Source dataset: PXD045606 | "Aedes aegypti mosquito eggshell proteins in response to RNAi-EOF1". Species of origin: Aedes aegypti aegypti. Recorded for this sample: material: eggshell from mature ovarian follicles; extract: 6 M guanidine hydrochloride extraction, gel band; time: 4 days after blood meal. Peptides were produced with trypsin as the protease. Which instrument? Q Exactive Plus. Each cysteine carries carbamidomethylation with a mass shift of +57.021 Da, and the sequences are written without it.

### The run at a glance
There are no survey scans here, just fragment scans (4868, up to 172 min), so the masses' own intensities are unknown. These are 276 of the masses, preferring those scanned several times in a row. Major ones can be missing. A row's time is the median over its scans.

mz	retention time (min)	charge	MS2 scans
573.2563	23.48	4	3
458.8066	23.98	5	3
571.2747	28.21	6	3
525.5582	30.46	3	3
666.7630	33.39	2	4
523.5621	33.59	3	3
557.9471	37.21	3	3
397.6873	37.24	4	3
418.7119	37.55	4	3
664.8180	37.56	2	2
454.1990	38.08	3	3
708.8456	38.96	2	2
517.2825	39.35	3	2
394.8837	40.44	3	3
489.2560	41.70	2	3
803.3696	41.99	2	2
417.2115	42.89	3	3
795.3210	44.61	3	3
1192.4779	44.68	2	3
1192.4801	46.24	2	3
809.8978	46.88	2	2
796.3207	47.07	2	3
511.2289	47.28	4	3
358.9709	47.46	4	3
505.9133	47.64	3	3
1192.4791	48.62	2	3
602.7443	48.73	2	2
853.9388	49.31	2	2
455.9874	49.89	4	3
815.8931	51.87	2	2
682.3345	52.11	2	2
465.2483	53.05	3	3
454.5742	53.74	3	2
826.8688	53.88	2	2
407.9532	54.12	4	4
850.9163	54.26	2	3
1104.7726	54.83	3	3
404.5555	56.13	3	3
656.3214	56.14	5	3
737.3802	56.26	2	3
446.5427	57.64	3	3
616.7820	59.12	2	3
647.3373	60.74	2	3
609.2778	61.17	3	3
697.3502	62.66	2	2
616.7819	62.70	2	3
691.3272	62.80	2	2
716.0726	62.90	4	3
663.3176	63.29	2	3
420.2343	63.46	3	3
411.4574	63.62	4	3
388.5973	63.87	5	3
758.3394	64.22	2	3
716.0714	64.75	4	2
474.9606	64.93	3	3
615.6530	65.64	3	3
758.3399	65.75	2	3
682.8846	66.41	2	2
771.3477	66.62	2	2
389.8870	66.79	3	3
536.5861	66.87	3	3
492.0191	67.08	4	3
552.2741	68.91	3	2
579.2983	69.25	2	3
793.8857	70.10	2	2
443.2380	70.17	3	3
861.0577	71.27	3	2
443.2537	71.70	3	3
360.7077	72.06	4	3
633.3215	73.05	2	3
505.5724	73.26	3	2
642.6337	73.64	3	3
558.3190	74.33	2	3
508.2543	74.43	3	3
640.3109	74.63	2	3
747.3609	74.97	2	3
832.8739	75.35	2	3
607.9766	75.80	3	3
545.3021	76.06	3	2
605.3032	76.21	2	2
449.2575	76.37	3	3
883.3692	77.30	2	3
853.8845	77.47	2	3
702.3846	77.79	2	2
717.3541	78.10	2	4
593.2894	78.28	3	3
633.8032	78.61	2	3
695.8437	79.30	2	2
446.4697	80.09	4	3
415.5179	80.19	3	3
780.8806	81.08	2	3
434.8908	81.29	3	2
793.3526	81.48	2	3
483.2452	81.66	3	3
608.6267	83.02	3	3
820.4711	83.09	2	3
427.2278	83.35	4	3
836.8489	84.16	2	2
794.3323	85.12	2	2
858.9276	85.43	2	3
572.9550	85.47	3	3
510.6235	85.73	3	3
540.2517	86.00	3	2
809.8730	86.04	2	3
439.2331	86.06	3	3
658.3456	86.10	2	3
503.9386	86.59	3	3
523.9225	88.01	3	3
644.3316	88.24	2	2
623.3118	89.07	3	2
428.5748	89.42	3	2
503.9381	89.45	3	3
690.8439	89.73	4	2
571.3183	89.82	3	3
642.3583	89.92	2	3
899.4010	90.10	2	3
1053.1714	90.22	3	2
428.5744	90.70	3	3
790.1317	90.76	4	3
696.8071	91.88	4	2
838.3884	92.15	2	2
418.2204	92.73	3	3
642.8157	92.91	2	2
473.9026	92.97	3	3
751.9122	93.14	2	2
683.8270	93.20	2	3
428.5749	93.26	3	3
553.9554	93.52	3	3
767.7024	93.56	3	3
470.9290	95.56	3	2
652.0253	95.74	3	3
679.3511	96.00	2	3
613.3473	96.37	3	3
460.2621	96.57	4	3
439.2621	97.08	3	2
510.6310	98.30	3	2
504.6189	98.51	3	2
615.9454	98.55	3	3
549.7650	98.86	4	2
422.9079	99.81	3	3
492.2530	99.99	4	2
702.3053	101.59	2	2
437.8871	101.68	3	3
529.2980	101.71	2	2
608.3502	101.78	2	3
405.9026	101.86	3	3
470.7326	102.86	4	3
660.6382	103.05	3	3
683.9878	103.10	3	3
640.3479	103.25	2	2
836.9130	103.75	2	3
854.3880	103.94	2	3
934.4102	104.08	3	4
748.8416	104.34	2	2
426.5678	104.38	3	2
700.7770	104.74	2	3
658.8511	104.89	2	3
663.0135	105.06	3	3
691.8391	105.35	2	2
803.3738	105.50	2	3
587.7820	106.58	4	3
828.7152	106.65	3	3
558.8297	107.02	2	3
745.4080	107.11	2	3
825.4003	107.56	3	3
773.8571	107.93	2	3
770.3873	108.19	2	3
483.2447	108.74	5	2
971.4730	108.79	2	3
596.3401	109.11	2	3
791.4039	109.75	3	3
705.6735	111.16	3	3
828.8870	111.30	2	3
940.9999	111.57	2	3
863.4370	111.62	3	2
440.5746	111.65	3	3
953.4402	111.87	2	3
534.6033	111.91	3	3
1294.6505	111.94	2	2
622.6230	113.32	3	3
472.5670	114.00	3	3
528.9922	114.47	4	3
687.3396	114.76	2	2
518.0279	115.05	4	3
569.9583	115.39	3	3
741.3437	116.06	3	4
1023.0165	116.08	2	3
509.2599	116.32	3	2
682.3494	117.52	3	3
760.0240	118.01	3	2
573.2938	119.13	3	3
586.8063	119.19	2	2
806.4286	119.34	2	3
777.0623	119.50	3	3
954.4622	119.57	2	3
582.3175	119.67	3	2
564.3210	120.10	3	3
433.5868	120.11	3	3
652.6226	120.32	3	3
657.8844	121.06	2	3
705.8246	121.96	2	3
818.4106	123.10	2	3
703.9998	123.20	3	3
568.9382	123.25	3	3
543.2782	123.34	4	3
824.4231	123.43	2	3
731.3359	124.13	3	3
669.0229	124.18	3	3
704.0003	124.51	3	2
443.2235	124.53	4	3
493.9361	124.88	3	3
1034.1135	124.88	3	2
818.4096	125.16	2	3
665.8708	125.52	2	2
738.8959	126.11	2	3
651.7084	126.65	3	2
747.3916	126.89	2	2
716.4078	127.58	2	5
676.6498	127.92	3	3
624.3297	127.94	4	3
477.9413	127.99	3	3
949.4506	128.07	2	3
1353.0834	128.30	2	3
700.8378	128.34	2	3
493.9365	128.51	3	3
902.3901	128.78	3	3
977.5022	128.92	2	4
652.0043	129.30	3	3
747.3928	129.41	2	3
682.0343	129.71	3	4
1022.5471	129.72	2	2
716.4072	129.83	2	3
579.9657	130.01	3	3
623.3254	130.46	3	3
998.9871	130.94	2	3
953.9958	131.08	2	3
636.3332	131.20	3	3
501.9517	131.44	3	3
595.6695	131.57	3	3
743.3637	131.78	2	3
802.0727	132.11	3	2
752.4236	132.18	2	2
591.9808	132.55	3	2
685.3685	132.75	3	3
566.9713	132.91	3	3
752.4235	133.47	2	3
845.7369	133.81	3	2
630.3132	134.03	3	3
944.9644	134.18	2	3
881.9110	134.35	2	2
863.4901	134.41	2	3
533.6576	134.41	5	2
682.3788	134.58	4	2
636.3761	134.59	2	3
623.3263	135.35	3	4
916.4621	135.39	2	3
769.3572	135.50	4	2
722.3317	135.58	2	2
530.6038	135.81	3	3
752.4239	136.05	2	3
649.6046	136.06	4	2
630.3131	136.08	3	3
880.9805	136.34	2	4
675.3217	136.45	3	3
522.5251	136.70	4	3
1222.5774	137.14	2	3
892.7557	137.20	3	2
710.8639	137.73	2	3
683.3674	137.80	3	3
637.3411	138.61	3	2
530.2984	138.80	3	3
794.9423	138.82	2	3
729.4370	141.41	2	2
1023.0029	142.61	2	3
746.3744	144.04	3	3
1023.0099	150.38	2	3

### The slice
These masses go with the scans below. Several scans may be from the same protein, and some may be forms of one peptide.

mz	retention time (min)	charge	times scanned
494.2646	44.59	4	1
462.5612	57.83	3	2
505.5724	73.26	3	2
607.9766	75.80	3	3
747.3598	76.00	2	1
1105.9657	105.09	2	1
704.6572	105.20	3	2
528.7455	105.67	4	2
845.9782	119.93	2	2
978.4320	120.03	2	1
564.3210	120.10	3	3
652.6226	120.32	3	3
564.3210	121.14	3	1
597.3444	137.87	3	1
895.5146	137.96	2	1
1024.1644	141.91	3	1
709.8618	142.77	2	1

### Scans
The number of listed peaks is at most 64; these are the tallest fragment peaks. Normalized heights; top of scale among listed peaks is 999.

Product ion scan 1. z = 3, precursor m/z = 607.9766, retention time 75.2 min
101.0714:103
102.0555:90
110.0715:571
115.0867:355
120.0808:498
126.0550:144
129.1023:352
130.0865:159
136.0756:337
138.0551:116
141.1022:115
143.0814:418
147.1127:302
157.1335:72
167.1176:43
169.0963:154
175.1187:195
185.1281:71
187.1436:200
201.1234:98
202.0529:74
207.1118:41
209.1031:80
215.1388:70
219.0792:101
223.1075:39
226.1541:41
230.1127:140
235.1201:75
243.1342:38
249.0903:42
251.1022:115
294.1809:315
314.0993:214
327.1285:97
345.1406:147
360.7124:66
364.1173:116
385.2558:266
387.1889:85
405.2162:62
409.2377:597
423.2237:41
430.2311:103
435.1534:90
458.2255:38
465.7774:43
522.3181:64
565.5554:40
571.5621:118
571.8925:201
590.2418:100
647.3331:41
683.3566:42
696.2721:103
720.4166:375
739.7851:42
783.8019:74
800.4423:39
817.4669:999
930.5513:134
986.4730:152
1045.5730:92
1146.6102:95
Proposed peptide: AASDIAM[Oxidation]TDLPPTHPIR, probability 0.99
From: 14-3-3 protein epsilon (5574404, Q16QZ7)
Peak identities:
- y7, 817.4669
- y7++, 409.2377
- Imm-H, 110.0715
- b2, 143.0814
- y6, 720.4166
- a2, 115.0867
- y3, 385.2558
- y1, 175.1187
- b4, 345.1406
- b3, 230.1127
- y8, 930.5513
- int. M[Oxidation]TD, 364.1173
- a5, 430.2311
- int. AM[Oxidation], 219.0792
- b4-H2O, 327.1285
- y10, 1146.6102
- y9, 1045.5730
- int. AM[Oxidation]TD, 435.1534
- int. ASDI, 387.1889
- int. HP, 235.1201
- int. IA-CO, 157.1335
- int. IA, 185.1281
- y6++, 360.7124
- y4, 522.3181
- y8++, 465.7774
- int. M[Oxidation]T, 249.0903
- y11++, 647.3331
- int. DLPP, 423.2237
- y7-NH3, 800.4423
- b5, 458.2255

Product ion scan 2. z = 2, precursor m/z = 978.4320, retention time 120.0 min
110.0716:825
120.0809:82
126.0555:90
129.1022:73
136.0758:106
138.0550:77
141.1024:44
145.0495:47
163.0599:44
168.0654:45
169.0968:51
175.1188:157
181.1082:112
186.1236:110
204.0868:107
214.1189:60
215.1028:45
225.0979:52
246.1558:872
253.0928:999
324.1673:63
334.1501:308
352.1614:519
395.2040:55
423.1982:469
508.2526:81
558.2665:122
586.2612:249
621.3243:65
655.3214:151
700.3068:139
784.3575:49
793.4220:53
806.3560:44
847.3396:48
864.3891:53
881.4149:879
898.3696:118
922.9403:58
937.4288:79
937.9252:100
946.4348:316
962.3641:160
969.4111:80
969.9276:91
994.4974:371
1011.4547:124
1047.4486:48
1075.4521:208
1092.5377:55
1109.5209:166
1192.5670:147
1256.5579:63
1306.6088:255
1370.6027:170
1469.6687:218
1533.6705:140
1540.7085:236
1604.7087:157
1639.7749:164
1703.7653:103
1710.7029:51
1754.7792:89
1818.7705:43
Proposed peptide: HDVAYNM[Oxidation]DIPEFFDAR, probability 0.99
From: AAEL009642-PA (AaeL_AAEL009642, A0A1S4FMX1)
Peak identities:
- b2, 253.0928
- y7, 881.4149
- y2, 246.1558
- Imm-H, 110.0716
- b3, 352.1614
- b4, 423.1982
- y8, 994.4974
- p-CH4SO++, 946.4348
- b3-H2O, 334.1501
- y11-CH4SO, 1306.6088
- b5, 586.2612
- y13-CH4SO, 1540.7085
- y12-CH4SO, 1469.6687
- b9, 1075.4521
- y11, 1370.6027
- y9, 1109.5209
- y14-CH4SO, 1639.7749
- b8, 962.3641
- y1, 175.1188
- y13, 1604.7087
- y5, 655.3214
- y10-CH4SO, 1192.5670
- y12, 1533.6705
- b6, 700.3068
- b9-CH4SO, 1011.4547
- a5, 558.2665
- b8-CH4SO, 898.3696
- Imm-Y, 136.0758
- y14, 1703.7653
- p-NH3++, 969.9276
- Imm-F, 120.0809
- y4, 508.2526
- y10, 1256.5579
- a3, 324.1673
- a4, 395.2040
- y7-NH3, 864.3891
- a2, 225.0979
- b14, 1710.7029
- y6, 784.3575
- b7, 847.3396
- a9, 1047.4486
- int. DV, 215.1028

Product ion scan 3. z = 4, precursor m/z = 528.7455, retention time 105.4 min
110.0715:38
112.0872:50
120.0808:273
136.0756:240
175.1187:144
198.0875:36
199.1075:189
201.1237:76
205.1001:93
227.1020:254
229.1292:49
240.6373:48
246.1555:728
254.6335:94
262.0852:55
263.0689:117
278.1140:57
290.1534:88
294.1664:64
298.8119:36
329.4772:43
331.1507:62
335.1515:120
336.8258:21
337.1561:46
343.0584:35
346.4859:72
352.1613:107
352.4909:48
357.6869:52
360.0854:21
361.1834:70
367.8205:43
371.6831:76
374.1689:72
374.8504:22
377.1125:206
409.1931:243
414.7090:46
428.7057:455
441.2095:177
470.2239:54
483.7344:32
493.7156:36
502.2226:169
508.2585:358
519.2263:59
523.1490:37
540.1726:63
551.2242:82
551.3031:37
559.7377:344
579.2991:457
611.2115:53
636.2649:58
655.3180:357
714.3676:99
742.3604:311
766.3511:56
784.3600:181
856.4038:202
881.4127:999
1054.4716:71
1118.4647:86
Against scan 2, this peptide measures about 156.10 Da heavier. Recurring here: scan 2's y1, y2, y5, y6 and y7. Shifted by that mass: scan 2's b2 to 409.1931 (b3 here), b3 to 508.2585 (b4 here), b4 to 579.2991 (b5 here), b5 to 742.3604 (b6 here), b6 to 856.4038 (b7 here).
Proposed peptide: RHDVAYNM[Oxidation]DIPEFFDAR, probability 0.99
From: AAEL009642-PA (AaeL_AAEL009642, A0A1S4FMX1)
Peak identities:
- y7, 881.4127
- y2, 246.1555
- b5, 579.2991
- b7++, 428.7057
- b4, 508.2585
- y5, 655.3180
- b9++, 559.7377
- b6, 742.3604
- Imm-F, 120.0808
- int. PE, 227.1020
- b3, 409.1931
- Imm-Y, 136.0756
- int. NM[Oxidation]D, 377.1125
- b7, 856.4038
- int. PE-CO, 199.1075
- y6, 784.3600
- y7++, 441.2095
- b8++, 502.2226
- y1, 175.1187
- b8+++, 335.1515
- int. M[Oxidation]D, 263.0689
- int. HDV, 352.1613
- a6, 714.3676
- b4++, 254.6335
- b3++, 205.1001
- b5++, 290.1534
- b9, 1118.4647
- b9-NH3++, 551.2242
- b6++, 371.6831
- int. PEF, 374.1689
- b9-CH4SO, 1054.4716
- y3, 361.1834
- b2, 294.1664
- int. YNM[Oxidation]D, 540.1726
- int. PEFFD, 636.2649
- int. YN, 278.1140
- y6-H2O, 766.3511
- int. NM[Oxidation], 262.0852
- Imm-R-NH3, 112.0872
- y2-NH3, 229.1292
- Imm-H, 110.0715
- a5, 551.3031

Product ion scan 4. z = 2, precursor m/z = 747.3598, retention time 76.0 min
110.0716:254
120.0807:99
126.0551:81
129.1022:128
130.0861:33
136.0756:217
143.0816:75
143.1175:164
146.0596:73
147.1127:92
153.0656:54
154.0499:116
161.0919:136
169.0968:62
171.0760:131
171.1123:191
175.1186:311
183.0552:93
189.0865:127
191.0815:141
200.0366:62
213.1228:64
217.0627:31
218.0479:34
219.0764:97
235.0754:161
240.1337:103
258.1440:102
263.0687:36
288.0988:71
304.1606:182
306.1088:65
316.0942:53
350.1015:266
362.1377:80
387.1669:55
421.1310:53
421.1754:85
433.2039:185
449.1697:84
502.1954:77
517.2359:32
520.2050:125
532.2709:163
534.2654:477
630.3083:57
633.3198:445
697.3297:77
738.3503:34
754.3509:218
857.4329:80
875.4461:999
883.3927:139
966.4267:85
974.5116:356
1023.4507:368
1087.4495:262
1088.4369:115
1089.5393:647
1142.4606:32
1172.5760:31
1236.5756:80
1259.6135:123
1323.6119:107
Proposed peptide: VASM[Oxidation]DVELTVEER, probability 0.99
From: 14-3-3 protein epsilon (5574404, Q16QZ7)
Peak identities:
- y7, 875.4461
- y9, 1089.5393
- y5, 633.3198
- y8, 974.5116
- y1, 175.1186
- int. SM[Oxidation]D, 350.1015
- b2, 171.1123
- y3, 433.2039
- y2, 304.1606
- a2, 143.1175
- y4, 532.2709
- int. SM[Oxidation], 235.0754
- b5, 520.2050
- y11-CH4SO, 1259.6135
- y11, 1323.6119
- b3-H2O, 240.1337
- b3, 258.1440
- int. SM[Oxidation]DV, 449.1697
- int. M[Oxidation]DV, 362.1377
- y10, 1236.5756
- y7-H2O, 857.4329
- b5-H2O, 502.1954
- int. ASM[Oxidation]-H2O, 288.0988
- int. ASM[Oxidation], 306.1088
- b4-H2O, 387.1669
- int. M[Oxidation]D, 263.0687
- p-H2O++, 738.3503
- int. SM[Oxidation]-H2O, 217.0627
- y10-CH4SO, 1172.5760

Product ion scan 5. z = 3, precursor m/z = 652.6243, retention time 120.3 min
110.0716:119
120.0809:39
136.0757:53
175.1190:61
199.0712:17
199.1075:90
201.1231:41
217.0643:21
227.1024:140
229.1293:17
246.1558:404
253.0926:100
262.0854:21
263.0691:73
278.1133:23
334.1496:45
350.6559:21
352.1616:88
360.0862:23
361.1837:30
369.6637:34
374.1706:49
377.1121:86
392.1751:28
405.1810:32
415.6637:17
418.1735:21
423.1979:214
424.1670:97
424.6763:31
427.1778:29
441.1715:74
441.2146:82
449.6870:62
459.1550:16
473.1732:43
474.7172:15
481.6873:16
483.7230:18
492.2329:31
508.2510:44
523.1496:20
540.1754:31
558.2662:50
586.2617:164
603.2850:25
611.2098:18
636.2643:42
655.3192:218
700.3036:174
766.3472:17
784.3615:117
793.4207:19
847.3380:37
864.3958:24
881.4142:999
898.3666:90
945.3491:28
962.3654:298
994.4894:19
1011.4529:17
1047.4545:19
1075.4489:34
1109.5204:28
Same neutral mass as scan 2, at another charge and at about the same time. The peaks in common include scan 2's y1, y2, y4, y5, y6, y7, y8 and y9.
Proposed peptide: HDVAYNM[Oxidation]DIPEFFDAR, probability 0.99
From: AAEL009642-PA (AaeL_AAEL009642, A0A1S4FMX1)
Peak identities:
- y7, 881.4142
- y2, 246.1558
- b8, 962.3654
- y5, 655.3192
- b4, 423.1979
- b6, 700.3036
- b5, 586.2617
- int. PE, 227.1024
- Imm-H, 110.0716
- y6, 784.3615
- b2, 253.0926
- b8-CH4SO, 898.3666
- int. PE-CO, 199.1075
- b3, 352.1616
- int. NM[Oxidation]D, 377.1121
- y7++, 441.2146
- int. M[Oxidation]D, 263.0691
- y1, 175.1190
- Imm-Y, 136.0757
- a5, 558.2662
- int. PEF, 374.1706
- b3-H2O, 334.1496
- y4, 508.2510
- b8-NH3++, 473.1732
- int. PEFFD, 636.2643
- Imm-F, 120.0809
- b7, 847.3380
- b9, 1075.4489
- int. YNM[Oxidation]D, 540.1754
- y3, 361.1837
- y9, 1109.5204
- y7-NH3, 864.3958
- int. YN, 278.1133
- int. NM[Oxidation], 262.0854
- b6++, 350.6559
- y8, 994.4894
- a9, 1047.4545
- b7-NH3++, 415.6637
- y2-NH3, 229.1293
- y6-H2O, 766.3472
- b9-CH4SO, 1011.4529
- b8++, 481.6873

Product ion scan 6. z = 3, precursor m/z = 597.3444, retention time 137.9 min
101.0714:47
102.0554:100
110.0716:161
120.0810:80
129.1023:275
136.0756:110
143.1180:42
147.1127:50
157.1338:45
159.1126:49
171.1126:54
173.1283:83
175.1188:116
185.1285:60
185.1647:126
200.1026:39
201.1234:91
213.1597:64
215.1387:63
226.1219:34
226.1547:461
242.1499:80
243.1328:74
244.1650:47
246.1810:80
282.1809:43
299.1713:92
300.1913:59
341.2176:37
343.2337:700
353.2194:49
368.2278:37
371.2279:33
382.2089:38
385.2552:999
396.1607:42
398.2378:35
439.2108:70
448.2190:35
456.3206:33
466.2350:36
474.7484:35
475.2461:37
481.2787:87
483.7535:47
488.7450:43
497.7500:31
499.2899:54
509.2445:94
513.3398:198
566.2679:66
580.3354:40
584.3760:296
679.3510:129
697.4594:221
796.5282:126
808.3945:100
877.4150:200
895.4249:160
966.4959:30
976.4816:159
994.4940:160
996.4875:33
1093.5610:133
Proposed peptide: GSNHLGIESVVIAGLPKV, probability 0.99
From: AAEL009642-PA (AaeL_AAEL009642, A0A1S4FMX1)
Peak identities:
- y3, 343.2337
- int. PK, 226.1547
- y6, 584.3760
- y7, 697.4594
- b9-H2O, 877.4150
- y5, 513.3398
- Imm-H, 110.0716
- b9, 895.4249
- b10, 994.4940
- b10-H2O, 976.4816
- b11, 1093.5610
- b7, 679.3510
- int. VI-CO, 185.1647
- y8, 796.5282
- b8, 808.3945
- Imm-E, 102.0554
- b5, 509.2445
- int. IAG, 242.1499
- y2, 246.1810
- int. IE, 243.1328
- b9-H2O++, 439.2108
- b6, 566.2679
- int. VI, 213.1597
- int. IE-CO, 215.1387
- int. IA, 185.1285
- int. LG, 171.1126
- int. IA-CO, 157.1338
- b10-H2O++, 488.7450
- int. LG-CO, 143.1180
- b4, 396.1607
- int. VIAG, 341.2176
- b9++, 448.2190
- y4, 456.3206
- b10++, 497.7500
- a10, 966.4959

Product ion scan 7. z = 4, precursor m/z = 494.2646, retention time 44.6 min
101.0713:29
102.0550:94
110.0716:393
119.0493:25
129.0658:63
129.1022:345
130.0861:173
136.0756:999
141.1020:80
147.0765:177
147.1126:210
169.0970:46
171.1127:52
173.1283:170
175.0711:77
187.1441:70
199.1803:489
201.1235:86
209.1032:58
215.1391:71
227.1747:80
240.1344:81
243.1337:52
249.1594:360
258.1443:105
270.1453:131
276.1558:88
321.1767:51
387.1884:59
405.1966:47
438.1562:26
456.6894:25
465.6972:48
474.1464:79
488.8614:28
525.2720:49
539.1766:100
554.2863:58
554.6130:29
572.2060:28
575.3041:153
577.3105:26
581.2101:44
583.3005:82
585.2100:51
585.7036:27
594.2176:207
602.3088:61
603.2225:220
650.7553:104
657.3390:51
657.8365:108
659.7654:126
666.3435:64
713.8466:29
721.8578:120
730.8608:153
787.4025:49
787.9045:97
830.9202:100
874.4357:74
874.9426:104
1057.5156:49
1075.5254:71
Proposed peptide: IISSIEQKEENKGIEEK, probability 0.99
From: 14-3-3 protein epsilon (5574404, Q16QZ7)
Peak identities:
- a2, 199.1803
- y1-H2O, 129.1022
- y1, 147.1126
- y1-NH3, 130.0861
- y12++, 730.8608
- y5, 575.3041
- y12-H2O++, 721.8578
- y11-NH3++, 657.8365
- y2-H2O, 258.1443
- y15++ isotope, 874.9426
- y14++, 830.9202
- Imm-E, 102.0550
- y2, 276.1558
- y15+++, 583.3005
- b2, 227.1747
- y15++, 874.4357
- y9, 1075.5254
- y11++, 666.3435
- y10++, 602.3088
- y3-H2O, 387.1884
- y14+++, 554.2863
- y11-H2O++, 657.3390
- y13+++, 525.2720
- y13++, 787.4025
- y9-H2O, 1057.5156
- y3, 405.1966
- Imm-Q, 101.0713

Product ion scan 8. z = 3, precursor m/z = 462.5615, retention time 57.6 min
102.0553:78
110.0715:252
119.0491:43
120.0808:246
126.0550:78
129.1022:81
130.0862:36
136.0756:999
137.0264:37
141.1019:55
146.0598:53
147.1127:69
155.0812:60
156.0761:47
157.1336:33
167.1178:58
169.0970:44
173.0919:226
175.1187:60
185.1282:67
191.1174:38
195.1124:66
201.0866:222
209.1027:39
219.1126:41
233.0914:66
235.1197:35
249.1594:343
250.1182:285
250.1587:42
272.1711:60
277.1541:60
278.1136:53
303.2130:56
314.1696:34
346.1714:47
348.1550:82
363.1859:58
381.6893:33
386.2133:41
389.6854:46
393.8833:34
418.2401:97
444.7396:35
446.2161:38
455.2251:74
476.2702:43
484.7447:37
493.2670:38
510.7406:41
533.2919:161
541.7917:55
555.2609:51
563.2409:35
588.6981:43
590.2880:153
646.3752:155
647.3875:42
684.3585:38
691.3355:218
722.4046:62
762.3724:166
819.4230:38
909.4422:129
Proposed peptide: YLAEFATGDDRK, probability 0.99
From: 14-3-3 protein epsilon (5574404, Q16QZ7)
Peak identities:
- Imm-Y, 136.0756
- a2, 249.1594
- Imm-F, 120.0808
- int. AT, 173.0919
- int. AE, 201.0866
- y6, 691.3355
- y7, 762.3724
- y5, 590.2880
- y8, 909.4422
- y3, 418.2401
- int. AEF, 348.1550
- y1-H2O, 129.1022
- Imm-E, 102.0553
- y8++, 455.2251
- y1, 147.1127
- int. LA, 185.1282
- b2, 277.1541
- int. AT-H2O, 155.0812
- y2, 303.2130
- y10++, 555.2609
- y6++, 346.1714
- y9-H2O++, 510.7406
- int. FA, 219.1126
- y8-H2O++, 446.2161
- int. FA-CO, 191.1174
- y1-NH3, 130.0862
- int. LAE, 314.1696
- int. LA-CO, 157.1336
- y7++, 381.6893

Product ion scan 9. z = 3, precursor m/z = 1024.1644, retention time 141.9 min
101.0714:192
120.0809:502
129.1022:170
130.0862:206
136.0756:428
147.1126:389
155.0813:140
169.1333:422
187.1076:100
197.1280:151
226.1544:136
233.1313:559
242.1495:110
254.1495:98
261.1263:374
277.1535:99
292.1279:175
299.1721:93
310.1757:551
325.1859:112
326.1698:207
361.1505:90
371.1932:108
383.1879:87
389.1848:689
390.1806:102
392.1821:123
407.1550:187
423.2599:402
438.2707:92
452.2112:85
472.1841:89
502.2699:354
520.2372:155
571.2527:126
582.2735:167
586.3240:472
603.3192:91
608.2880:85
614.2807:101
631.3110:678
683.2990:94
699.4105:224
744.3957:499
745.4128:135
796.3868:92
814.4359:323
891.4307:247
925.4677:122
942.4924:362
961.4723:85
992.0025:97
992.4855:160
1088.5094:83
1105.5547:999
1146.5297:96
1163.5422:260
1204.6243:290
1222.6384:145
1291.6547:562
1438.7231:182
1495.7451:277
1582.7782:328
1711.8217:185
Proposed peptide: M[Oxidation]IQLEIM[Oxidation]TNGPVESGFSVYQDLYLYK, probability 0.99
From: AAEL009642-PA (AaeL_AAEL009642, A0A1S4FMX1)
Peak identities:
- y8, 1105.5547
- b3, 389.1848
- b5, 631.3110
- y10, 1291.6547
- a2, 233.1313
- y2, 310.1757
- Imm-F, 120.0809
- b6, 744.3957
- y4, 586.3240
- Imm-Y, 136.0756
- y3, 423.2599
- y1, 147.1126
- b2, 261.1263
- y7, 942.4924
- b4, 502.2699
- y13, 1582.7782
- y6, 814.4359
- y9, 1204.6243
- y12, 1495.7451
- b10, 1163.5422
- b7, 891.4307
- y5, 699.4105
- int. PVE, 326.1698
- y1-NH3, 130.0862
- Imm-Q, 101.0714
- int. YQD, 407.1550
- y14, 1711.8217
- y11, 1438.7231
- int. YQ, 292.1279
- y1-H2O, 129.1022
- b8, 992.4855
- int. YQDL, 520.2372
- b2-CH4SO, 197.1280
- int. GP, 155.0813
- int. DLY, 392.1821
- y7-NH3, 925.4677
- b3-CH4SO, 325.1859
- int. IQ, 242.1495
- int. QLE, 371.1932
- b5-NH3, 614.2807
- int. SV, 187.1076
- int. LY, 277.1535
- int. GPV, 254.1495
- b4-CH4SO, 438.2707
- a5, 603.3192
- b9-H2O, 1088.5094

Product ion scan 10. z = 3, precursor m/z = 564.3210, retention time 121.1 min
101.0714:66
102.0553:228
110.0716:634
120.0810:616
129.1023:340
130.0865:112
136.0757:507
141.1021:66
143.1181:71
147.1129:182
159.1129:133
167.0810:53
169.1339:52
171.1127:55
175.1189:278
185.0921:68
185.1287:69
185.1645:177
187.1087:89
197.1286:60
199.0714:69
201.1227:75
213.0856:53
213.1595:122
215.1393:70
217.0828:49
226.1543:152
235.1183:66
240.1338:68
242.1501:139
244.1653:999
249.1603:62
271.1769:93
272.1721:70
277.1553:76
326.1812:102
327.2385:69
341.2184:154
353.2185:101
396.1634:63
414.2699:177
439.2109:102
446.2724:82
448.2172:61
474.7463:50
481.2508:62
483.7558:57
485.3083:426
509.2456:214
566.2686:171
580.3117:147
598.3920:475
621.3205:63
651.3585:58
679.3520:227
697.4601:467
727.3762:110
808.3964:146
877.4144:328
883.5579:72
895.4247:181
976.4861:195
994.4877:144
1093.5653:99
Against scan 6, the neutral mass is about 99.07 Da lighter. The peaks in common include scan 6's b5, b6, b7, b8, b9, b9++, b10 and b11. Shifted by that mass: scan 6's y2 to 147.1129 (y1 here), y3 to 244.1653 (y2 here), y5 to 414.2699 (y4 here), y6 to 485.3083 (y5 here), y7 to 598.3920 (y6 here).
Proposed peptide: GSNHLGIESVVIAGLPK, probability 0.99
From: AAEL009642-PA (AaeL_AAEL009642, A0A1S4FMX1)
Peak identities:
- y2, 244.1653
- Imm-H, 110.0716
- y6, 598.3920
- y7, 697.4601
- y5, 485.3083
- y1-H2O, 129.1023
- b9-H2O, 877.4144
- Imm-E, 102.0553
- b7, 679.3520
- b5, 509.2456
- b10-H2O, 976.4861
- y1, 147.1129
- b9, 895.4247
- int. VI-CO, 185.1645
- y4, 414.2699
- b6, 566.2686
- int. VIAG, 341.2184
- y2-H2O, 226.1543
- b8, 808.3964
- b10, 994.4877
- int. IAG, 242.1501
- int. SV-CO, 159.1129
- int. VI, 213.1595
- y1-NH3, 130.0865
- b9-H2O++, 439.2109
- b11, 1093.5653
- int. SV, 187.1087
- y9, 883.5579
- int. LG-CO, 143.1181
- int. ES-H2O, 199.0714
- int. IA, 185.1287
- b4, 396.1634
- a5, 481.2508
- b9++, 448.2172
- a7, 651.3585
- int. LG, 171.1127
- int. ES, 217.0828

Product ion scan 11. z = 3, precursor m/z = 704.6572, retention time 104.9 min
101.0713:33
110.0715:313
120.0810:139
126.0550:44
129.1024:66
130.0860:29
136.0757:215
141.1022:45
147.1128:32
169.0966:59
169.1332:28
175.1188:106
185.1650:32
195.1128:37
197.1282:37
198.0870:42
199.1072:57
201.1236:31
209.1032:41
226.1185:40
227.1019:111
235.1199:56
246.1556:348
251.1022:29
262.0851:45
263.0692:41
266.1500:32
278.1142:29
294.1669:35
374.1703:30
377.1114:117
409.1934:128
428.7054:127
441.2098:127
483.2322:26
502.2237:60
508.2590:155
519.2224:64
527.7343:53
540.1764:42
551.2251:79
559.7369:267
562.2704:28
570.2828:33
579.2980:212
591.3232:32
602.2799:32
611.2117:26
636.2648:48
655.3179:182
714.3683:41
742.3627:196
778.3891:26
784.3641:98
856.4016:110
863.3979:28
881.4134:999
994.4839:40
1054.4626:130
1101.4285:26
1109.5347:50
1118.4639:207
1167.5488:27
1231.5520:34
The same neutral mass as scan 3, in a different charge state and at about the same time. The peaks in common include that scan's b9, b9++, y1, y2, y5, y6, y7 and y7++.
Proposed peptide: RHDVAYNM[Oxidation]DIPEFFDAR, probability 0.99
From: AAEL009642-PA (AaeL_AAEL009642, A0A1S4FMX1)
Peak identities:
- y7, 881.4134
- y2, 246.1556
- Imm-H, 110.0715
- b9++, 559.7369
- Imm-Y, 136.0757
- b5, 579.2980
- b9, 1118.4639
- b6, 742.3627
- y5, 655.3179
- b4, 508.2590
- Imm-F, 120.0810
- b9-CH4SO, 1054.4626
- b3, 409.1934
- y7++, 441.2098
- b7++, 428.7054
- int. NM[Oxidation]D, 377.1114
- int. PE, 227.1019
- b7, 856.4016
- y1, 175.1188
- y6, 784.3641
- b9-NH3++, 551.2251
- b8++, 502.2237
- int. PE-CO, 199.1072
- int. PEFFD, 636.2648
- int. NM[Oxidation], 262.0851
- int. YNM[Oxidation]D, 540.1764
- a6, 714.3683
- int. M[Oxidation]D, 263.0692
- b2, 294.1669
- b10, 1231.5520
- int. PEF, 374.1703
- int. YN, 278.1142
- y7-H2O, 863.3979
- b5-NH3, 562.2704
- b10-CH4SO, 1167.5488

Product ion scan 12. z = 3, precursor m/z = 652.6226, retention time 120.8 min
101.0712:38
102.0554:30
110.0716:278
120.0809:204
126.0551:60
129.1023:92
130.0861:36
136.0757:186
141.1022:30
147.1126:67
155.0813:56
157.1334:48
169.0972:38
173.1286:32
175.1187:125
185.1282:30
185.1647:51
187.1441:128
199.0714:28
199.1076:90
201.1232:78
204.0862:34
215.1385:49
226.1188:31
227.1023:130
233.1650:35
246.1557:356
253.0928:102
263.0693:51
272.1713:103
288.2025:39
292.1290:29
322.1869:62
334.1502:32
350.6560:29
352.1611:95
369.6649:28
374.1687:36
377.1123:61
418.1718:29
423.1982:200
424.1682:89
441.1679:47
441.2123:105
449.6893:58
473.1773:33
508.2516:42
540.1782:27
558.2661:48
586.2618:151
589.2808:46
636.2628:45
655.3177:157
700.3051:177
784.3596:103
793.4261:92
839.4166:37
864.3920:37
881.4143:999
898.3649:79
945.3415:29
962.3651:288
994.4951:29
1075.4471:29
The same neutral mass as scan 2, at another charge. The peaks in common include scan 2's b9, y1, y2, y4, y5, y6, y7 and y8.
Proposed peptide: HDVAYNM[Oxidation]DIPEFFDAR, probability 0.99
From: AAEL009642-PA (AaeL_AAEL009642, A0A1S4FMX1)
Peak identities:
- y7, 881.4143
- y2, 246.1557
- b8, 962.3651
- Imm-H, 110.0716
- Imm-F, 120.0809
- b4, 423.1982
- Imm-Y, 136.0757
- b6, 700.3051
- y5, 655.3177
- b5, 586.2618
- int. PE, 227.1023
- y1, 175.1187
- y7++, 441.2123
- y6, 784.3596
- b2, 253.0928
- b3, 352.1611
- int. PE-CO, 199.1076
- b8-CH4SO, 898.3649
- int. NM[Oxidation]D, 377.1123
- int. M[Oxidation]D, 263.0693
- a5, 558.2661
- int. PEFFD, 636.2628
- y4, 508.2516
- y7-NH3, 864.3920
- int. PEF, 374.1687
- b8-NH3++, 473.1773
- b3-H2O, 334.1502
- Imm-E, 102.0554
- y8, 994.4951
- b9, 1075.4471
- b6++, 350.6560
- b8-NH3, 945.3415
- int. YNM[Oxidation]D, 540.1782

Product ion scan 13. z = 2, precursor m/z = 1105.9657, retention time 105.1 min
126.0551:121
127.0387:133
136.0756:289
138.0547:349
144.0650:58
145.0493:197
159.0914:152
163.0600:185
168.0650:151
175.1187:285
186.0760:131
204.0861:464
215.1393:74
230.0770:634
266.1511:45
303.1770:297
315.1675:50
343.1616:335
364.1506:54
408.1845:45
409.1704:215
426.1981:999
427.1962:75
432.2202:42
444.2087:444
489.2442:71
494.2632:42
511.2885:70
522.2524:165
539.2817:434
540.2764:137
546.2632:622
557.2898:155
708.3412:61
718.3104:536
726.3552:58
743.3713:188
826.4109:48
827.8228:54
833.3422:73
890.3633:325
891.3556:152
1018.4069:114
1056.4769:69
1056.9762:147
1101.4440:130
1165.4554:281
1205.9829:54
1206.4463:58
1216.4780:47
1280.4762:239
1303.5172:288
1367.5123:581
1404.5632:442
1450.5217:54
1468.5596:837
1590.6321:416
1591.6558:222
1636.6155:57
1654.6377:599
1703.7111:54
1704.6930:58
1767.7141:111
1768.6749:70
Proposed peptide: DNLTLWTSDM[Oxidation]QGDGDGGEQR, probability 0.99
From: 14-3-3 protein epsilon (5574404, Q16QZ7)
Peak identities:
- b4-H2O, 426.1981
- y14, 1468.5596
- b2, 230.0770
- y5, 546.2632
- y15, 1654.6377
- y13, 1367.5123
- y7, 718.3104
- b4, 444.2087
- y14-CH4SO, 1404.5632
- b5-H2O, 539.2817
- y15-CH4SO, 1590.6321
- b3, 343.1616
- y9, 890.3633
- y2, 303.1770
- y13-CH4SO, 1303.5172
- y1, 175.1187
- y11, 1165.4554
- y12, 1280.4762
- b6, 743.3713
- b5, 557.2898
- Imm-W, 159.0914
- y16, 1767.7141
- int. LT, 215.1393
- y8, 833.3422
- y4, 489.2442
- b16-H2O, 1704.6930
- y15-H2O, 1636.6155
- y15++, 827.8228
- a3, 315.1675
- b7-H2O, 826.4109
- y12-CH4SO, 1216.4780
- y3, 432.2202

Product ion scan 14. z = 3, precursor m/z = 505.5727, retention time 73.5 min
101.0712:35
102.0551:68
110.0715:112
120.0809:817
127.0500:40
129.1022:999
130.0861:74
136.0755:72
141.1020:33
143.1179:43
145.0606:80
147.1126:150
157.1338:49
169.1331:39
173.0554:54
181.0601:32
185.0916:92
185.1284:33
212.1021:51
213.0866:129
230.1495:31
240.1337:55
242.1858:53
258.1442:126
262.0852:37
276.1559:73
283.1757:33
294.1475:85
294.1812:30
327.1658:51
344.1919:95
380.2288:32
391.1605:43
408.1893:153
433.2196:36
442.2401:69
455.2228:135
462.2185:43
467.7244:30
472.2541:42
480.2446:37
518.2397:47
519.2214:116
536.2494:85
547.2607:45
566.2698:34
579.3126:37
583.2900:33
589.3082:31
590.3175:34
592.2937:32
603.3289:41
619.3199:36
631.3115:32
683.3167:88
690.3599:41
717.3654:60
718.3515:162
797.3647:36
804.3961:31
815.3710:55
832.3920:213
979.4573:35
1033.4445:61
Proposed peptide: DGIRFENFQNM[Oxidation]K, probability 0.99
From: AAEL009642-PA (AaeL_AAEL009642, A0A1S4FMX1)
Peak identities:
- y1-H2O, 129.1022
- Imm-F, 120.0809
- b7, 832.3920
- b6, 718.3515
- y3, 408.1893
- y1, 147.1126
- a3, 258.1442
- y4-NH3, 519.2214
- y3-CH4SO, 344.1919
- y5, 683.3167
- y4, 536.2494
- y2, 294.1475
- a2, 145.0606
- y1-NH3, 130.0861
- b4, 442.2401
- Imm-E, 102.0551
- b7-NH3, 815.3710
- b2, 173.0554
- y4-H2O, 518.2397
- int. RFEN, 547.2607
- y3-NH3, 391.1605
- y4-CH4SO, 472.2541
- a6, 690.3599
- int. NM[Oxidation], 262.0852
- int. RFE, 433.2196
- y5-CH4SO, 619.3199
- y6, 797.3647
- b8, 979.4573
- Imm-Q, 101.0712
- b5, 589.3082
- y2-CH4SO, 230.1495
- a7, 804.3961

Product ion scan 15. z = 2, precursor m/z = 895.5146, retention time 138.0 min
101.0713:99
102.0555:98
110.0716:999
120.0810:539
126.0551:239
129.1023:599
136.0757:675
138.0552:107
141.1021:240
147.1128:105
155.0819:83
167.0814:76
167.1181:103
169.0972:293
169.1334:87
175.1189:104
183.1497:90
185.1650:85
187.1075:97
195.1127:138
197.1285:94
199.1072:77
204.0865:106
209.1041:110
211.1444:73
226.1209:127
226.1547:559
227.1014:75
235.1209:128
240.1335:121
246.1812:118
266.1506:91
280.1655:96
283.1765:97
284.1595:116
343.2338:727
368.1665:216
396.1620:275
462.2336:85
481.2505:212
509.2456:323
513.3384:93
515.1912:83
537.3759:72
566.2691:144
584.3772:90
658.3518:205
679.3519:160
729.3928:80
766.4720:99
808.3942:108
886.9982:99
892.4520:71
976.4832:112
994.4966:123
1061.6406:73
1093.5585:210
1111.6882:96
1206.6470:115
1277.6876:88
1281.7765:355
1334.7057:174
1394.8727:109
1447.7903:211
Same neutral mass as scan 6, at another charge and at about the same time. The peaks in common include scan 6's b7, b8, b10, b11, y2, y3, y5 and y6.
Proposed peptide: GSNHLGIESVVIAGLPKV, probability 0.99
From: AAEL009642-PA (AaeL_AAEL009642, A0A1S4FMX1)
Peak identities:
- Imm-H, 110.0716
- y3, 343.2338
- int. PK, 226.1547
- y13, 1281.7765
- b5, 509.2456
- int. SV-H2O, 169.0972
- b4, 396.1620
- a4, 368.1665
- a5, 481.2505
- b15, 1447.7903
- b11, 1093.5585
- b14, 1334.7057
- b7, 679.3519
- b6, 566.2691
- b10, 994.4966
- y2, 246.1812
- b12, 1206.6470
- b10-H2O, 976.4832
- y14, 1394.8727
- b8, 808.3942
- p-NH3++, 886.9982
- Imm-E, 102.0555
- int. SV, 187.1075
- y5, 513.3384
- int. LP-CO, 183.1497
- y6, 584.3772
- b13, 1277.6876
- int. LP, 211.1444

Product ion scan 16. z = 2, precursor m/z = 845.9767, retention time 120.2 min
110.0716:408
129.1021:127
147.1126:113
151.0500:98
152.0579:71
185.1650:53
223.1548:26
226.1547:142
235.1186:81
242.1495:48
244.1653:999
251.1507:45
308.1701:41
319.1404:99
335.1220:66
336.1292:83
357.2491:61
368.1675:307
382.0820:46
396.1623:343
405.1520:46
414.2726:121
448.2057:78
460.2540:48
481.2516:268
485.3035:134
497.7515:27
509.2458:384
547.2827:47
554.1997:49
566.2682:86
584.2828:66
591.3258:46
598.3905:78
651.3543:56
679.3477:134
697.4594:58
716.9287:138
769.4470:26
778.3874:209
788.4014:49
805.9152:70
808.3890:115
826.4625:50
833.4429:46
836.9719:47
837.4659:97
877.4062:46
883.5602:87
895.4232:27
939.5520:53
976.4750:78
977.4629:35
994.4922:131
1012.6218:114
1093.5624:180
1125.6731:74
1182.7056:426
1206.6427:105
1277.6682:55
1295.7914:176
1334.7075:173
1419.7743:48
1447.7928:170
The same neutral mass as scan 10, in a different charge state. Shared peaks include that scan's b11, y1, y2, y4, y5, y6, y7 and y9.
Proposed peptide: GSNHLGIESVVIAGLPK, probability 0.99
From: AAEL009642-PA (AaeL_AAEL009642, A0A1S4FMX1)
Peak identities:
- y2, 244.1653
- y12, 1182.7056
- Imm-H, 110.0716
- b5, 509.2458
- b4, 396.1623
- a4, 368.1675
- a5, 481.2516
- b11, 1093.5624
- y13, 1295.7914
- b14, 1334.7075
- b15, 1447.7928
- y2-H2O, 226.1547
- y14++, 716.9287
- y5, 485.3035
- b7, 679.3477
- b10, 994.4922
- y1-H2O, 129.1021
- y4, 414.2726
- b8, 808.3890
- y1, 147.1126
- b12, 1206.6427
- p-NH3++, 837.4659
- y9, 883.5602
- b6, 566.2682
- y6, 598.3905
- b10-H2O, 976.4750
- y11, 1125.6731
- y3, 357.2491
- y7, 697.4594
- a7, 651.3543
- b13, 1277.6682
- int. IAG, 242.1495
- b11++, 547.2827
- p-H2O++, 836.9719
- b9-H2O, 877.4062
- int. HL, 251.1507
- int. HLG, 308.1701
- b10-NH3, 977.4629
- b9, 895.4232
- b10++, 497.7515
- int. HL-CO, 223.1548

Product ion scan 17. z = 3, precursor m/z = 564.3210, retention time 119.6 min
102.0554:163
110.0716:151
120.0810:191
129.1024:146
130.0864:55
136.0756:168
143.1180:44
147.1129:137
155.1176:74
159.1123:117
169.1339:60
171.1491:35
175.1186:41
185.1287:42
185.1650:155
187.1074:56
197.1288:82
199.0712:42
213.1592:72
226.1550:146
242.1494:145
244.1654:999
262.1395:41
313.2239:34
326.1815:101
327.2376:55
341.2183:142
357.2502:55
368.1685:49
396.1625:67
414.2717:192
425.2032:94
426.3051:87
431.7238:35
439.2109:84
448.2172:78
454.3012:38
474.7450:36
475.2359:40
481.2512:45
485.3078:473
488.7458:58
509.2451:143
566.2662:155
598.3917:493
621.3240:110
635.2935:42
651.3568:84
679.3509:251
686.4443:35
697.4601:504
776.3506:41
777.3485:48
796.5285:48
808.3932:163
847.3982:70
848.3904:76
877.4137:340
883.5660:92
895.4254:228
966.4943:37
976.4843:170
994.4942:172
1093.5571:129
The same precursor as scan 10, but 2 min earlier. Shared peaks include scan 10's b11, y1, y2, y4, y5, y6, y7 and y9.
Proposed peptide: GSNHLGIESVVIAGLPK, probability 0.99
From: AAEL009642-PA (AaeL_AAEL009642, A0A1S4FMX1)
Peak identities:
- y2, 244.1654
- y7, 697.4601
- y6, 598.3917
- y5, 485.3078
- b9-H2O, 877.4137
- b7, 679.3509
- b9, 895.4254
- y4, 414.2717
- b10, 994.4942
- b10-H2O, 976.4843
- Imm-E, 102.0554
- b8, 808.3932
- int. VI-CO, 185.1650
- b6, 566.2662
- Imm-H, 110.0716
- y1-H2O, 129.1024
- y2-H2O, 226.1550
- int. IAG, 242.1494
- b5, 509.2451
- int. VIAG, 341.2183
- y1, 147.1129
- b11, 1093.5571
- int. SV-CO, 159.1123
- y9, 883.5660
- b9-H2O++, 439.2109
- a7, 651.3568
- b9++, 448.2172
- int. VI, 213.1592
- b4, 396.1625
- b10-H2O++, 488.7458
- int. SV, 187.1074
- y1-NH3, 130.0864
- y3, 357.2502
- a4, 368.1685
- y8, 796.5285
- a5, 481.2512
- int. IA, 185.1287
- a10, 966.4943

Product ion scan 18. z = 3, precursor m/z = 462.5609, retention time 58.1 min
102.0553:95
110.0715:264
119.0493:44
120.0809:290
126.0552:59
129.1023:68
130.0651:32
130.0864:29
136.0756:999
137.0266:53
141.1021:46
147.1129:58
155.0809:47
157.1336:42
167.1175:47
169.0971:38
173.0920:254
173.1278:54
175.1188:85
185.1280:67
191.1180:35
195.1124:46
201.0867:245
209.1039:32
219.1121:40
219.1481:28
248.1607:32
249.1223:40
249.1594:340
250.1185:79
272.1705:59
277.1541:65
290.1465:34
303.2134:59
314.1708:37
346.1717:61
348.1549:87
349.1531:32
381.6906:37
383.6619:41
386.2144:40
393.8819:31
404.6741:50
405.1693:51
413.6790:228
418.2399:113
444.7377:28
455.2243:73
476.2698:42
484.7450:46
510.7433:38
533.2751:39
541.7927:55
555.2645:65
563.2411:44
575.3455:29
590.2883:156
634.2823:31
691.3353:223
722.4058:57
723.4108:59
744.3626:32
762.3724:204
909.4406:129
Same precursor as scan 8. The peaks in common include that scan's y5, y6, y6++, y7, y7++, y8, y8++ and y10++.
Proposed peptide: YLAEFATGDDRK, probability 0.99
From: 14-3-3 protein epsilon (5574404, Q16QZ7)
Peak identities:
- Imm-Y, 136.0756
- a2, 249.1594
- Imm-F, 120.0809
- int. AT, 173.0920
- int. AE, 201.0867
- y6, 691.3353
- y7, 762.3724
- y5, 590.2883
- y8, 909.4406
- y3, 418.2399
- Imm-E, 102.0553
- int. AEF, 348.1549
- y8++, 455.2243
- y1-H2O, 129.1023
- int. LA, 185.1280
- y10++, 555.2645
- b2, 277.1541
- y6++, 346.1717
- y2, 303.2134
- y1, 147.1129
- int. AT-H2O, 155.0809
- int. LA-CO, 157.1336
- int. FA, 219.1121
- y9-H2O++, 510.7433
- y7++, 381.6906
- int. LAE, 314.1708
- int. FA-CO, 191.1180
- y7-H2O, 744.3626
- y1-NH3, 130.0864

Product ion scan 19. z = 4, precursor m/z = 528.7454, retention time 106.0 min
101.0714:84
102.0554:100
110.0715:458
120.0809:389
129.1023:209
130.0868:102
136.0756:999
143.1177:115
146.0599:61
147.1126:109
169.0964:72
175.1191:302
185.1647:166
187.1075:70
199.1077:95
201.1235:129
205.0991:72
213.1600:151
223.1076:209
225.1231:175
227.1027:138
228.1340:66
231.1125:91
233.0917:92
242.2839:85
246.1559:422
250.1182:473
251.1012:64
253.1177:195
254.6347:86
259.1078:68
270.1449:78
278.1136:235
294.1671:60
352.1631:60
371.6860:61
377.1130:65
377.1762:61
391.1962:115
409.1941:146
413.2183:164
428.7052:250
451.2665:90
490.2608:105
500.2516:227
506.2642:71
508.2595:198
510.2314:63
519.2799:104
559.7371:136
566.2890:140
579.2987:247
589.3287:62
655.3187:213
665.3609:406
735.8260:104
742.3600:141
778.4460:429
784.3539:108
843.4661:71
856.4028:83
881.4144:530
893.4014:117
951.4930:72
Same precursor as scan 3. Recurring here: scan 3's b7, b7++, b9++, y1, y2, y5, y6 and y7.
Proposed peptide: RHDVAYNM[Oxidation]DIPEFFDAR, probability 0.99
From: AAEL009642-PA (AaeL_AAEL009642, A0A1S4FMX1)
Peak identities:
- Imm-Y, 136.0756
- y7, 881.4144
- int. YN-CO, 250.1182
- Imm-H, 110.0715
- y2, 246.1559
- Imm-F, 120.0809
- y1, 175.1191
- b7++, 428.7052
- b5, 579.2987
- int. YN, 278.1136
- y5, 655.3187
- b4, 508.2595
- b3, 409.1941
- b6, 742.3600
- int. PE, 227.1027
- b9++, 559.7371
- y6, 784.3539
- Imm-E, 102.0554
- int. PE-CO, 199.1077
- b4++, 254.6347
- b7, 856.4028
- b3++, 205.0991
- int. NM[Oxidation]D, 377.1130
- b6++, 371.6860
- b2, 294.1671
- int. HDV, 352.1631

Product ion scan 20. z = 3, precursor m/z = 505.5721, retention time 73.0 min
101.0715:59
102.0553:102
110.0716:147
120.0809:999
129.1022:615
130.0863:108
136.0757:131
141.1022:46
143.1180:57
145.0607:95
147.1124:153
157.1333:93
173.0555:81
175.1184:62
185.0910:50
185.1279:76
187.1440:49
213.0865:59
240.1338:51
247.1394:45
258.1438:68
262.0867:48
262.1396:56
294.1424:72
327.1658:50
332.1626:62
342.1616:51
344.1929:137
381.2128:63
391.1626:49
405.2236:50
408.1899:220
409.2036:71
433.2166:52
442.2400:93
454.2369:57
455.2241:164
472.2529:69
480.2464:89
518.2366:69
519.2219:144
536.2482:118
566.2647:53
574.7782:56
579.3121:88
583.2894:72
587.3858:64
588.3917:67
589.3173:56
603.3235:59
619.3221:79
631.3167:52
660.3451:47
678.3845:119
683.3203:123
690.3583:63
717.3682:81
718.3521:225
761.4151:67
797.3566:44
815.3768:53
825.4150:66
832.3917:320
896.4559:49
Same precursor as scan 14. Shared peaks include that scan's b4, b6, b7, y1, y3, y4, y5 and y6.
Proposed peptide: DGIRFENFQNM[Oxidation]K, probability 0.99
From: AAEL009642-PA (AaeL_AAEL009642, A0A1S4FMX1)
Peak identities:
- Imm-F, 120.0809
- y1-H2O, 129.1022
- b7, 832.3917
- b6, 718.3521
- y3, 408.1899
- y1, 147.1124
- y4-NH3, 519.2219
- y3-CH4SO, 344.1929
- y5, 683.3203
- y4, 536.2482
- y1-NH3, 130.0863
- Imm-E, 102.0553
- a2, 145.0607
- b4, 442.2400
- b2, 173.0555
- y5-CH4SO, 619.3221
- y4-H2O, 518.2366
- y4-CH4SO, 472.2529
- a3, 258.1438
- a6, 690.3583
- Imm-Q, 101.0715
- int. RFE, 433.2166
- y5++, 342.1616
- y3-NH3, 391.1626
- int. NM[Oxidation], 262.0867
- y6, 797.3566
Likely co-fragmented peptide: LAM[Oxidation]VVAFDK, charge 2, m/z 505.27; its peaks: b2 185.1279, y2 262.1396, b3 332.1626, y4 480.2464, y5 579.3121, y6 678.3845, y7 825.4150, y8 896.4559

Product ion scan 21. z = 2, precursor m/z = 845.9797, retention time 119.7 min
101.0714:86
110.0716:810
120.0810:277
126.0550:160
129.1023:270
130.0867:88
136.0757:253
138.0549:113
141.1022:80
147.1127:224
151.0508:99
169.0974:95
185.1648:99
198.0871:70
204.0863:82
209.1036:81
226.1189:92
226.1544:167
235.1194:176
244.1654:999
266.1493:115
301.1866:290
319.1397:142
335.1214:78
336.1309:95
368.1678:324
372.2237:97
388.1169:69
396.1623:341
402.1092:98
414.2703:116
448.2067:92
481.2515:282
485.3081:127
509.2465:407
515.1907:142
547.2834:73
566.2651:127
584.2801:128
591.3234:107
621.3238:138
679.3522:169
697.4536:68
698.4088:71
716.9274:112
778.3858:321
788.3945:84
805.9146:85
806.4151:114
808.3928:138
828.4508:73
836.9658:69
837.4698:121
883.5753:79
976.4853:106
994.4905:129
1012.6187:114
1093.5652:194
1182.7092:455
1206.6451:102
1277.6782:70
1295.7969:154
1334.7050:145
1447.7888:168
The same neutral mass as scan 10, in a different charge state. The peaks in common include scan 10's b8, b10, b11, y1, y2, y4, y5 and y7.
Proposed peptide: GSNHLGIESVVIAGLPK, probability 0.99
From: AAEL009642-PA (AaeL_AAEL009642, A0A1S4FMX1)
Peak identities:
- y2, 244.1654
- Imm-H, 110.0716
- y12, 1182.7092
- b5, 509.2465
- b4, 396.1623
- a4, 368.1678
- a5, 481.2515
- y1-H2O, 129.1023
- y1, 147.1127
- b11, 1093.5652
- b7, 679.3522
- b15, 1447.7888
- y2-H2O, 226.1544
- y13, 1295.7969
- b14, 1334.7050
- b8, 808.3928
- b10, 994.4905
- b6, 566.2651
- y5, 485.3081
- p-NH3++, 837.4698
- y4, 414.2703
- y14++, 716.9274
- b10-H2O, 976.4853
- b12, 1206.6451
- y1-NH3, 130.0867
- b11++, 547.2834
- b13, 1277.6782
- p-H2O++, 836.9658
- y7, 697.4536

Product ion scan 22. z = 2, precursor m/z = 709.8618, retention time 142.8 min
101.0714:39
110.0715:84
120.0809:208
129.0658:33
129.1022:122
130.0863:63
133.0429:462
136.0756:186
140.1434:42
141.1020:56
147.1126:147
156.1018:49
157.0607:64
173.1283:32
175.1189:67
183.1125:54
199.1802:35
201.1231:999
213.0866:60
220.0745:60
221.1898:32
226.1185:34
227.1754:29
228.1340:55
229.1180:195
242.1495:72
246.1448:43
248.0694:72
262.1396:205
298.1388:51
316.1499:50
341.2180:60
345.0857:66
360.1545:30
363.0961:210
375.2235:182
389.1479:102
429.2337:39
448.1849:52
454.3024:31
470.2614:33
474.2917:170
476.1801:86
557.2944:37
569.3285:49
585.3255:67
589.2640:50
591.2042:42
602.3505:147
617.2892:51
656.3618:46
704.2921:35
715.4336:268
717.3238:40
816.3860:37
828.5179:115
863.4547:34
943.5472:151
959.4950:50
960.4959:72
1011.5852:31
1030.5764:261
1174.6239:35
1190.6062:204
Proposed peptide: DICSDILQVLDK, probability 0.99
From: 14-3-3 protein epsilon (5574404, Q16QZ7)
Peak identities:
- a2, 201.1231
- Imm-C(cam), 133.0429
- y6, 715.4336
- y9, 1030.5764
- int. CSD, 363.0961
- y2, 262.1396
- y10, 1190.6062
- b2, 229.1180
- y3, 375.2235
- y4, 474.2917
- y8, 943.5472
- y1, 147.1126
- y5, 602.3505
- y1-H2O, 129.1022
- y7, 828.5179
- b3, 389.1479
- b4, 476.1801
- int. CS, 248.0694
- int. LQ, 242.1495
- y5-NH3, 585.3255
- int. CSD-H2O, 345.0857
- y1-NH3, 130.0863
- int. CS-CO, 220.0745
- int. LQV, 341.2180
- int. QV, 228.1340
- a4, 448.1849
- int. SDI-H2O, 298.1388
- int. SDI, 316.1499
- b5, 591.2042
- Imm-Q, 101.0714
- int. SDIL, 429.2337
- b6, 704.2921
- int. IL-CO, 199.1802
- int. DILQ, 470.2614
- int. ILQV, 454.3024
- int. IL, 227.1754

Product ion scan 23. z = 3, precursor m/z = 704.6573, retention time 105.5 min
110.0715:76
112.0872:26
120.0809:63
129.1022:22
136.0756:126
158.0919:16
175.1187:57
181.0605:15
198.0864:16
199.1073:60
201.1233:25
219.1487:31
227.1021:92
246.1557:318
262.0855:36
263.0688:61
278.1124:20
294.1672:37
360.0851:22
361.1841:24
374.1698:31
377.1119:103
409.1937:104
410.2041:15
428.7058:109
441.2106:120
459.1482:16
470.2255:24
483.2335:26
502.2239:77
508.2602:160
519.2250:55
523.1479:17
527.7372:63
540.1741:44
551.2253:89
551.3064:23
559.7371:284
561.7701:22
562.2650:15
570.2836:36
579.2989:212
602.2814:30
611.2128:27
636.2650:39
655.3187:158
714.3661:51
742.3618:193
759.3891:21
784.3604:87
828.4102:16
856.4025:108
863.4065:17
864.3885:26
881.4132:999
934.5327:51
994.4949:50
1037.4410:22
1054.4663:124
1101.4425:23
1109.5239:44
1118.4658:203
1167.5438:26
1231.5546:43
The same precursor as scan 11. The peaks in common include scan 11's b9++, b10, y1, y2, y5, y6, y7 and y7++.
Proposed peptide: RHDVAYNM[Oxidation]DIPEFFDAR, probability 0.99
From: AAEL009642-PA (AaeL_AAEL009642, A0A1S4FMX1)
Peak identities:
- y7, 881.4132
- y2, 246.1557
- b9++, 559.7371
- b5, 579.2989
- b9, 1118.4658
- b6, 742.3618
- b4, 508.2602
- y5, 655.3187
- Imm-Y, 136.0756
- b9-CH4SO, 1054.4663
- y7++, 441.2106
- b7++, 428.7058
- b7, 856.4025
- b3, 409.1937
- int. NM[Oxidation]D, 377.1119
- int. PE, 227.1021
- b9-NH3++, 551.2253
- y6, 784.3604
- b8++, 502.2239
- Imm-H, 110.0715
- Imm-F, 120.0809
- int. M[Oxidation]D, 263.0688
- int. PE-CO, 199.1073
- y1, 175.1187
- a6, 714.3661
- y8, 994.4949
- y9, 1109.5239
- int. YNM[Oxidation]D, 540.1741
- b10, 1231.5546
- int. PEFFD, 636.2650
- b2, 294.1672
- int. NM[Oxidation], 262.0855
- int. PEF, 374.1698
- y7-NH3, 864.3885
- Imm-R-NH3, 112.0872
- y3, 361.1841
- b9-NH3, 1101.4425
- a5, 551.3064
- int. YN, 278.1124
- y7-H2O, 863.4065
- a7, 828.4102
- y1-NH3, 158.0919

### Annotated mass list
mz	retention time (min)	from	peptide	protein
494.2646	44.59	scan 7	IISSIEQKEENKGIEEK	14-3-3 protein epsilon (Q16QZ7)
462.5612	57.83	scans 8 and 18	YLAEFATGDDRK	14-3-3 protein epsilon (Q16QZ7)
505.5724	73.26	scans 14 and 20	DGIRFENFQNM[Oxidation]K	AAEL009642-PA (A0A1S4FMX1)
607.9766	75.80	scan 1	AASDIAM[Oxidation]TDLPPTHPIR	14-3-3 protein epsilon (Q16QZ7)
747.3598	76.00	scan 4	VASM[Oxidation]DVELTVEER	14-3-3 protein epsilon (Q16QZ7)
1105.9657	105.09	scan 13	DNLTLWTSDM[Oxidation]QGDGDGGEQR	14-3-3 protein epsilon (Q16QZ7)
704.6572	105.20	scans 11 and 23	RHDVAYNM[Oxidation]DIPEFFDAR	AAEL009642-PA (A0A1S4FMX1)
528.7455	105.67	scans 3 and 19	RHDVAYNM[Oxidation]DIPEFFDAR	AAEL009642-PA (A0A1S4FMX1)
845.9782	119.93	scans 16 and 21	GSNHLGIESVVIAGLPK	AAEL009642-PA (A0A1S4FMX1)
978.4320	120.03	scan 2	HDVAYNM[Oxidation]DIPEFFDAR	AAEL009642-PA (A0A1S4FMX1)
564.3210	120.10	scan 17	GSNHLGIESVVIAGLPK	AAEL009642-PA (A0A1S4FMX1)
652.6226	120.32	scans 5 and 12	HDVAYNM[Oxidation]DIPEFFDAR	AAEL009642-PA (A0A1S4FMX1)
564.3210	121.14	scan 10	GSNHLGIESVVIAGLPK	AAEL009642-PA (A0A1S4FMX1)
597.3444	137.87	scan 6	GSNHLGIESVVIAGLPKV	AAEL009642-PA (A0A1S4FMX1)
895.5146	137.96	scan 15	GSNHLGIESVVIAGLPKV	AAEL009642-PA (A0A1S4FMX1)
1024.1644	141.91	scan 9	M[Oxidation]IQLEIM[Oxidation]TNGPVESGFSVYQDLYLYK	AAEL009642-PA (A0A1S4FMX1)
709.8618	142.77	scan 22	DICSDILQVLDK	14-3-3 protein epsilon (Q16QZ7)

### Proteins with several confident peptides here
- Scans 1, 4, 7, 8, 13, 18 and 22: 6 peptides of 14-3-3 protein epsilon (5574404, Q16QZ7). These scans cover residues 30-42, 62-78, 95-106, 131-142, 154-170 and 226-245 of its 258 residues.
- Scans 2, 3, 5, 6, 9, 10, 11, 12, 14, 15, 16, 17, 19, 20, 21 and 23: 6 peptides of AAEL009642-PA (AaeL_AAEL009642, A0A1S4FMX1). These scans cover residues 50-61, 76-92, 238-263 and 315-332 of its 332 residues.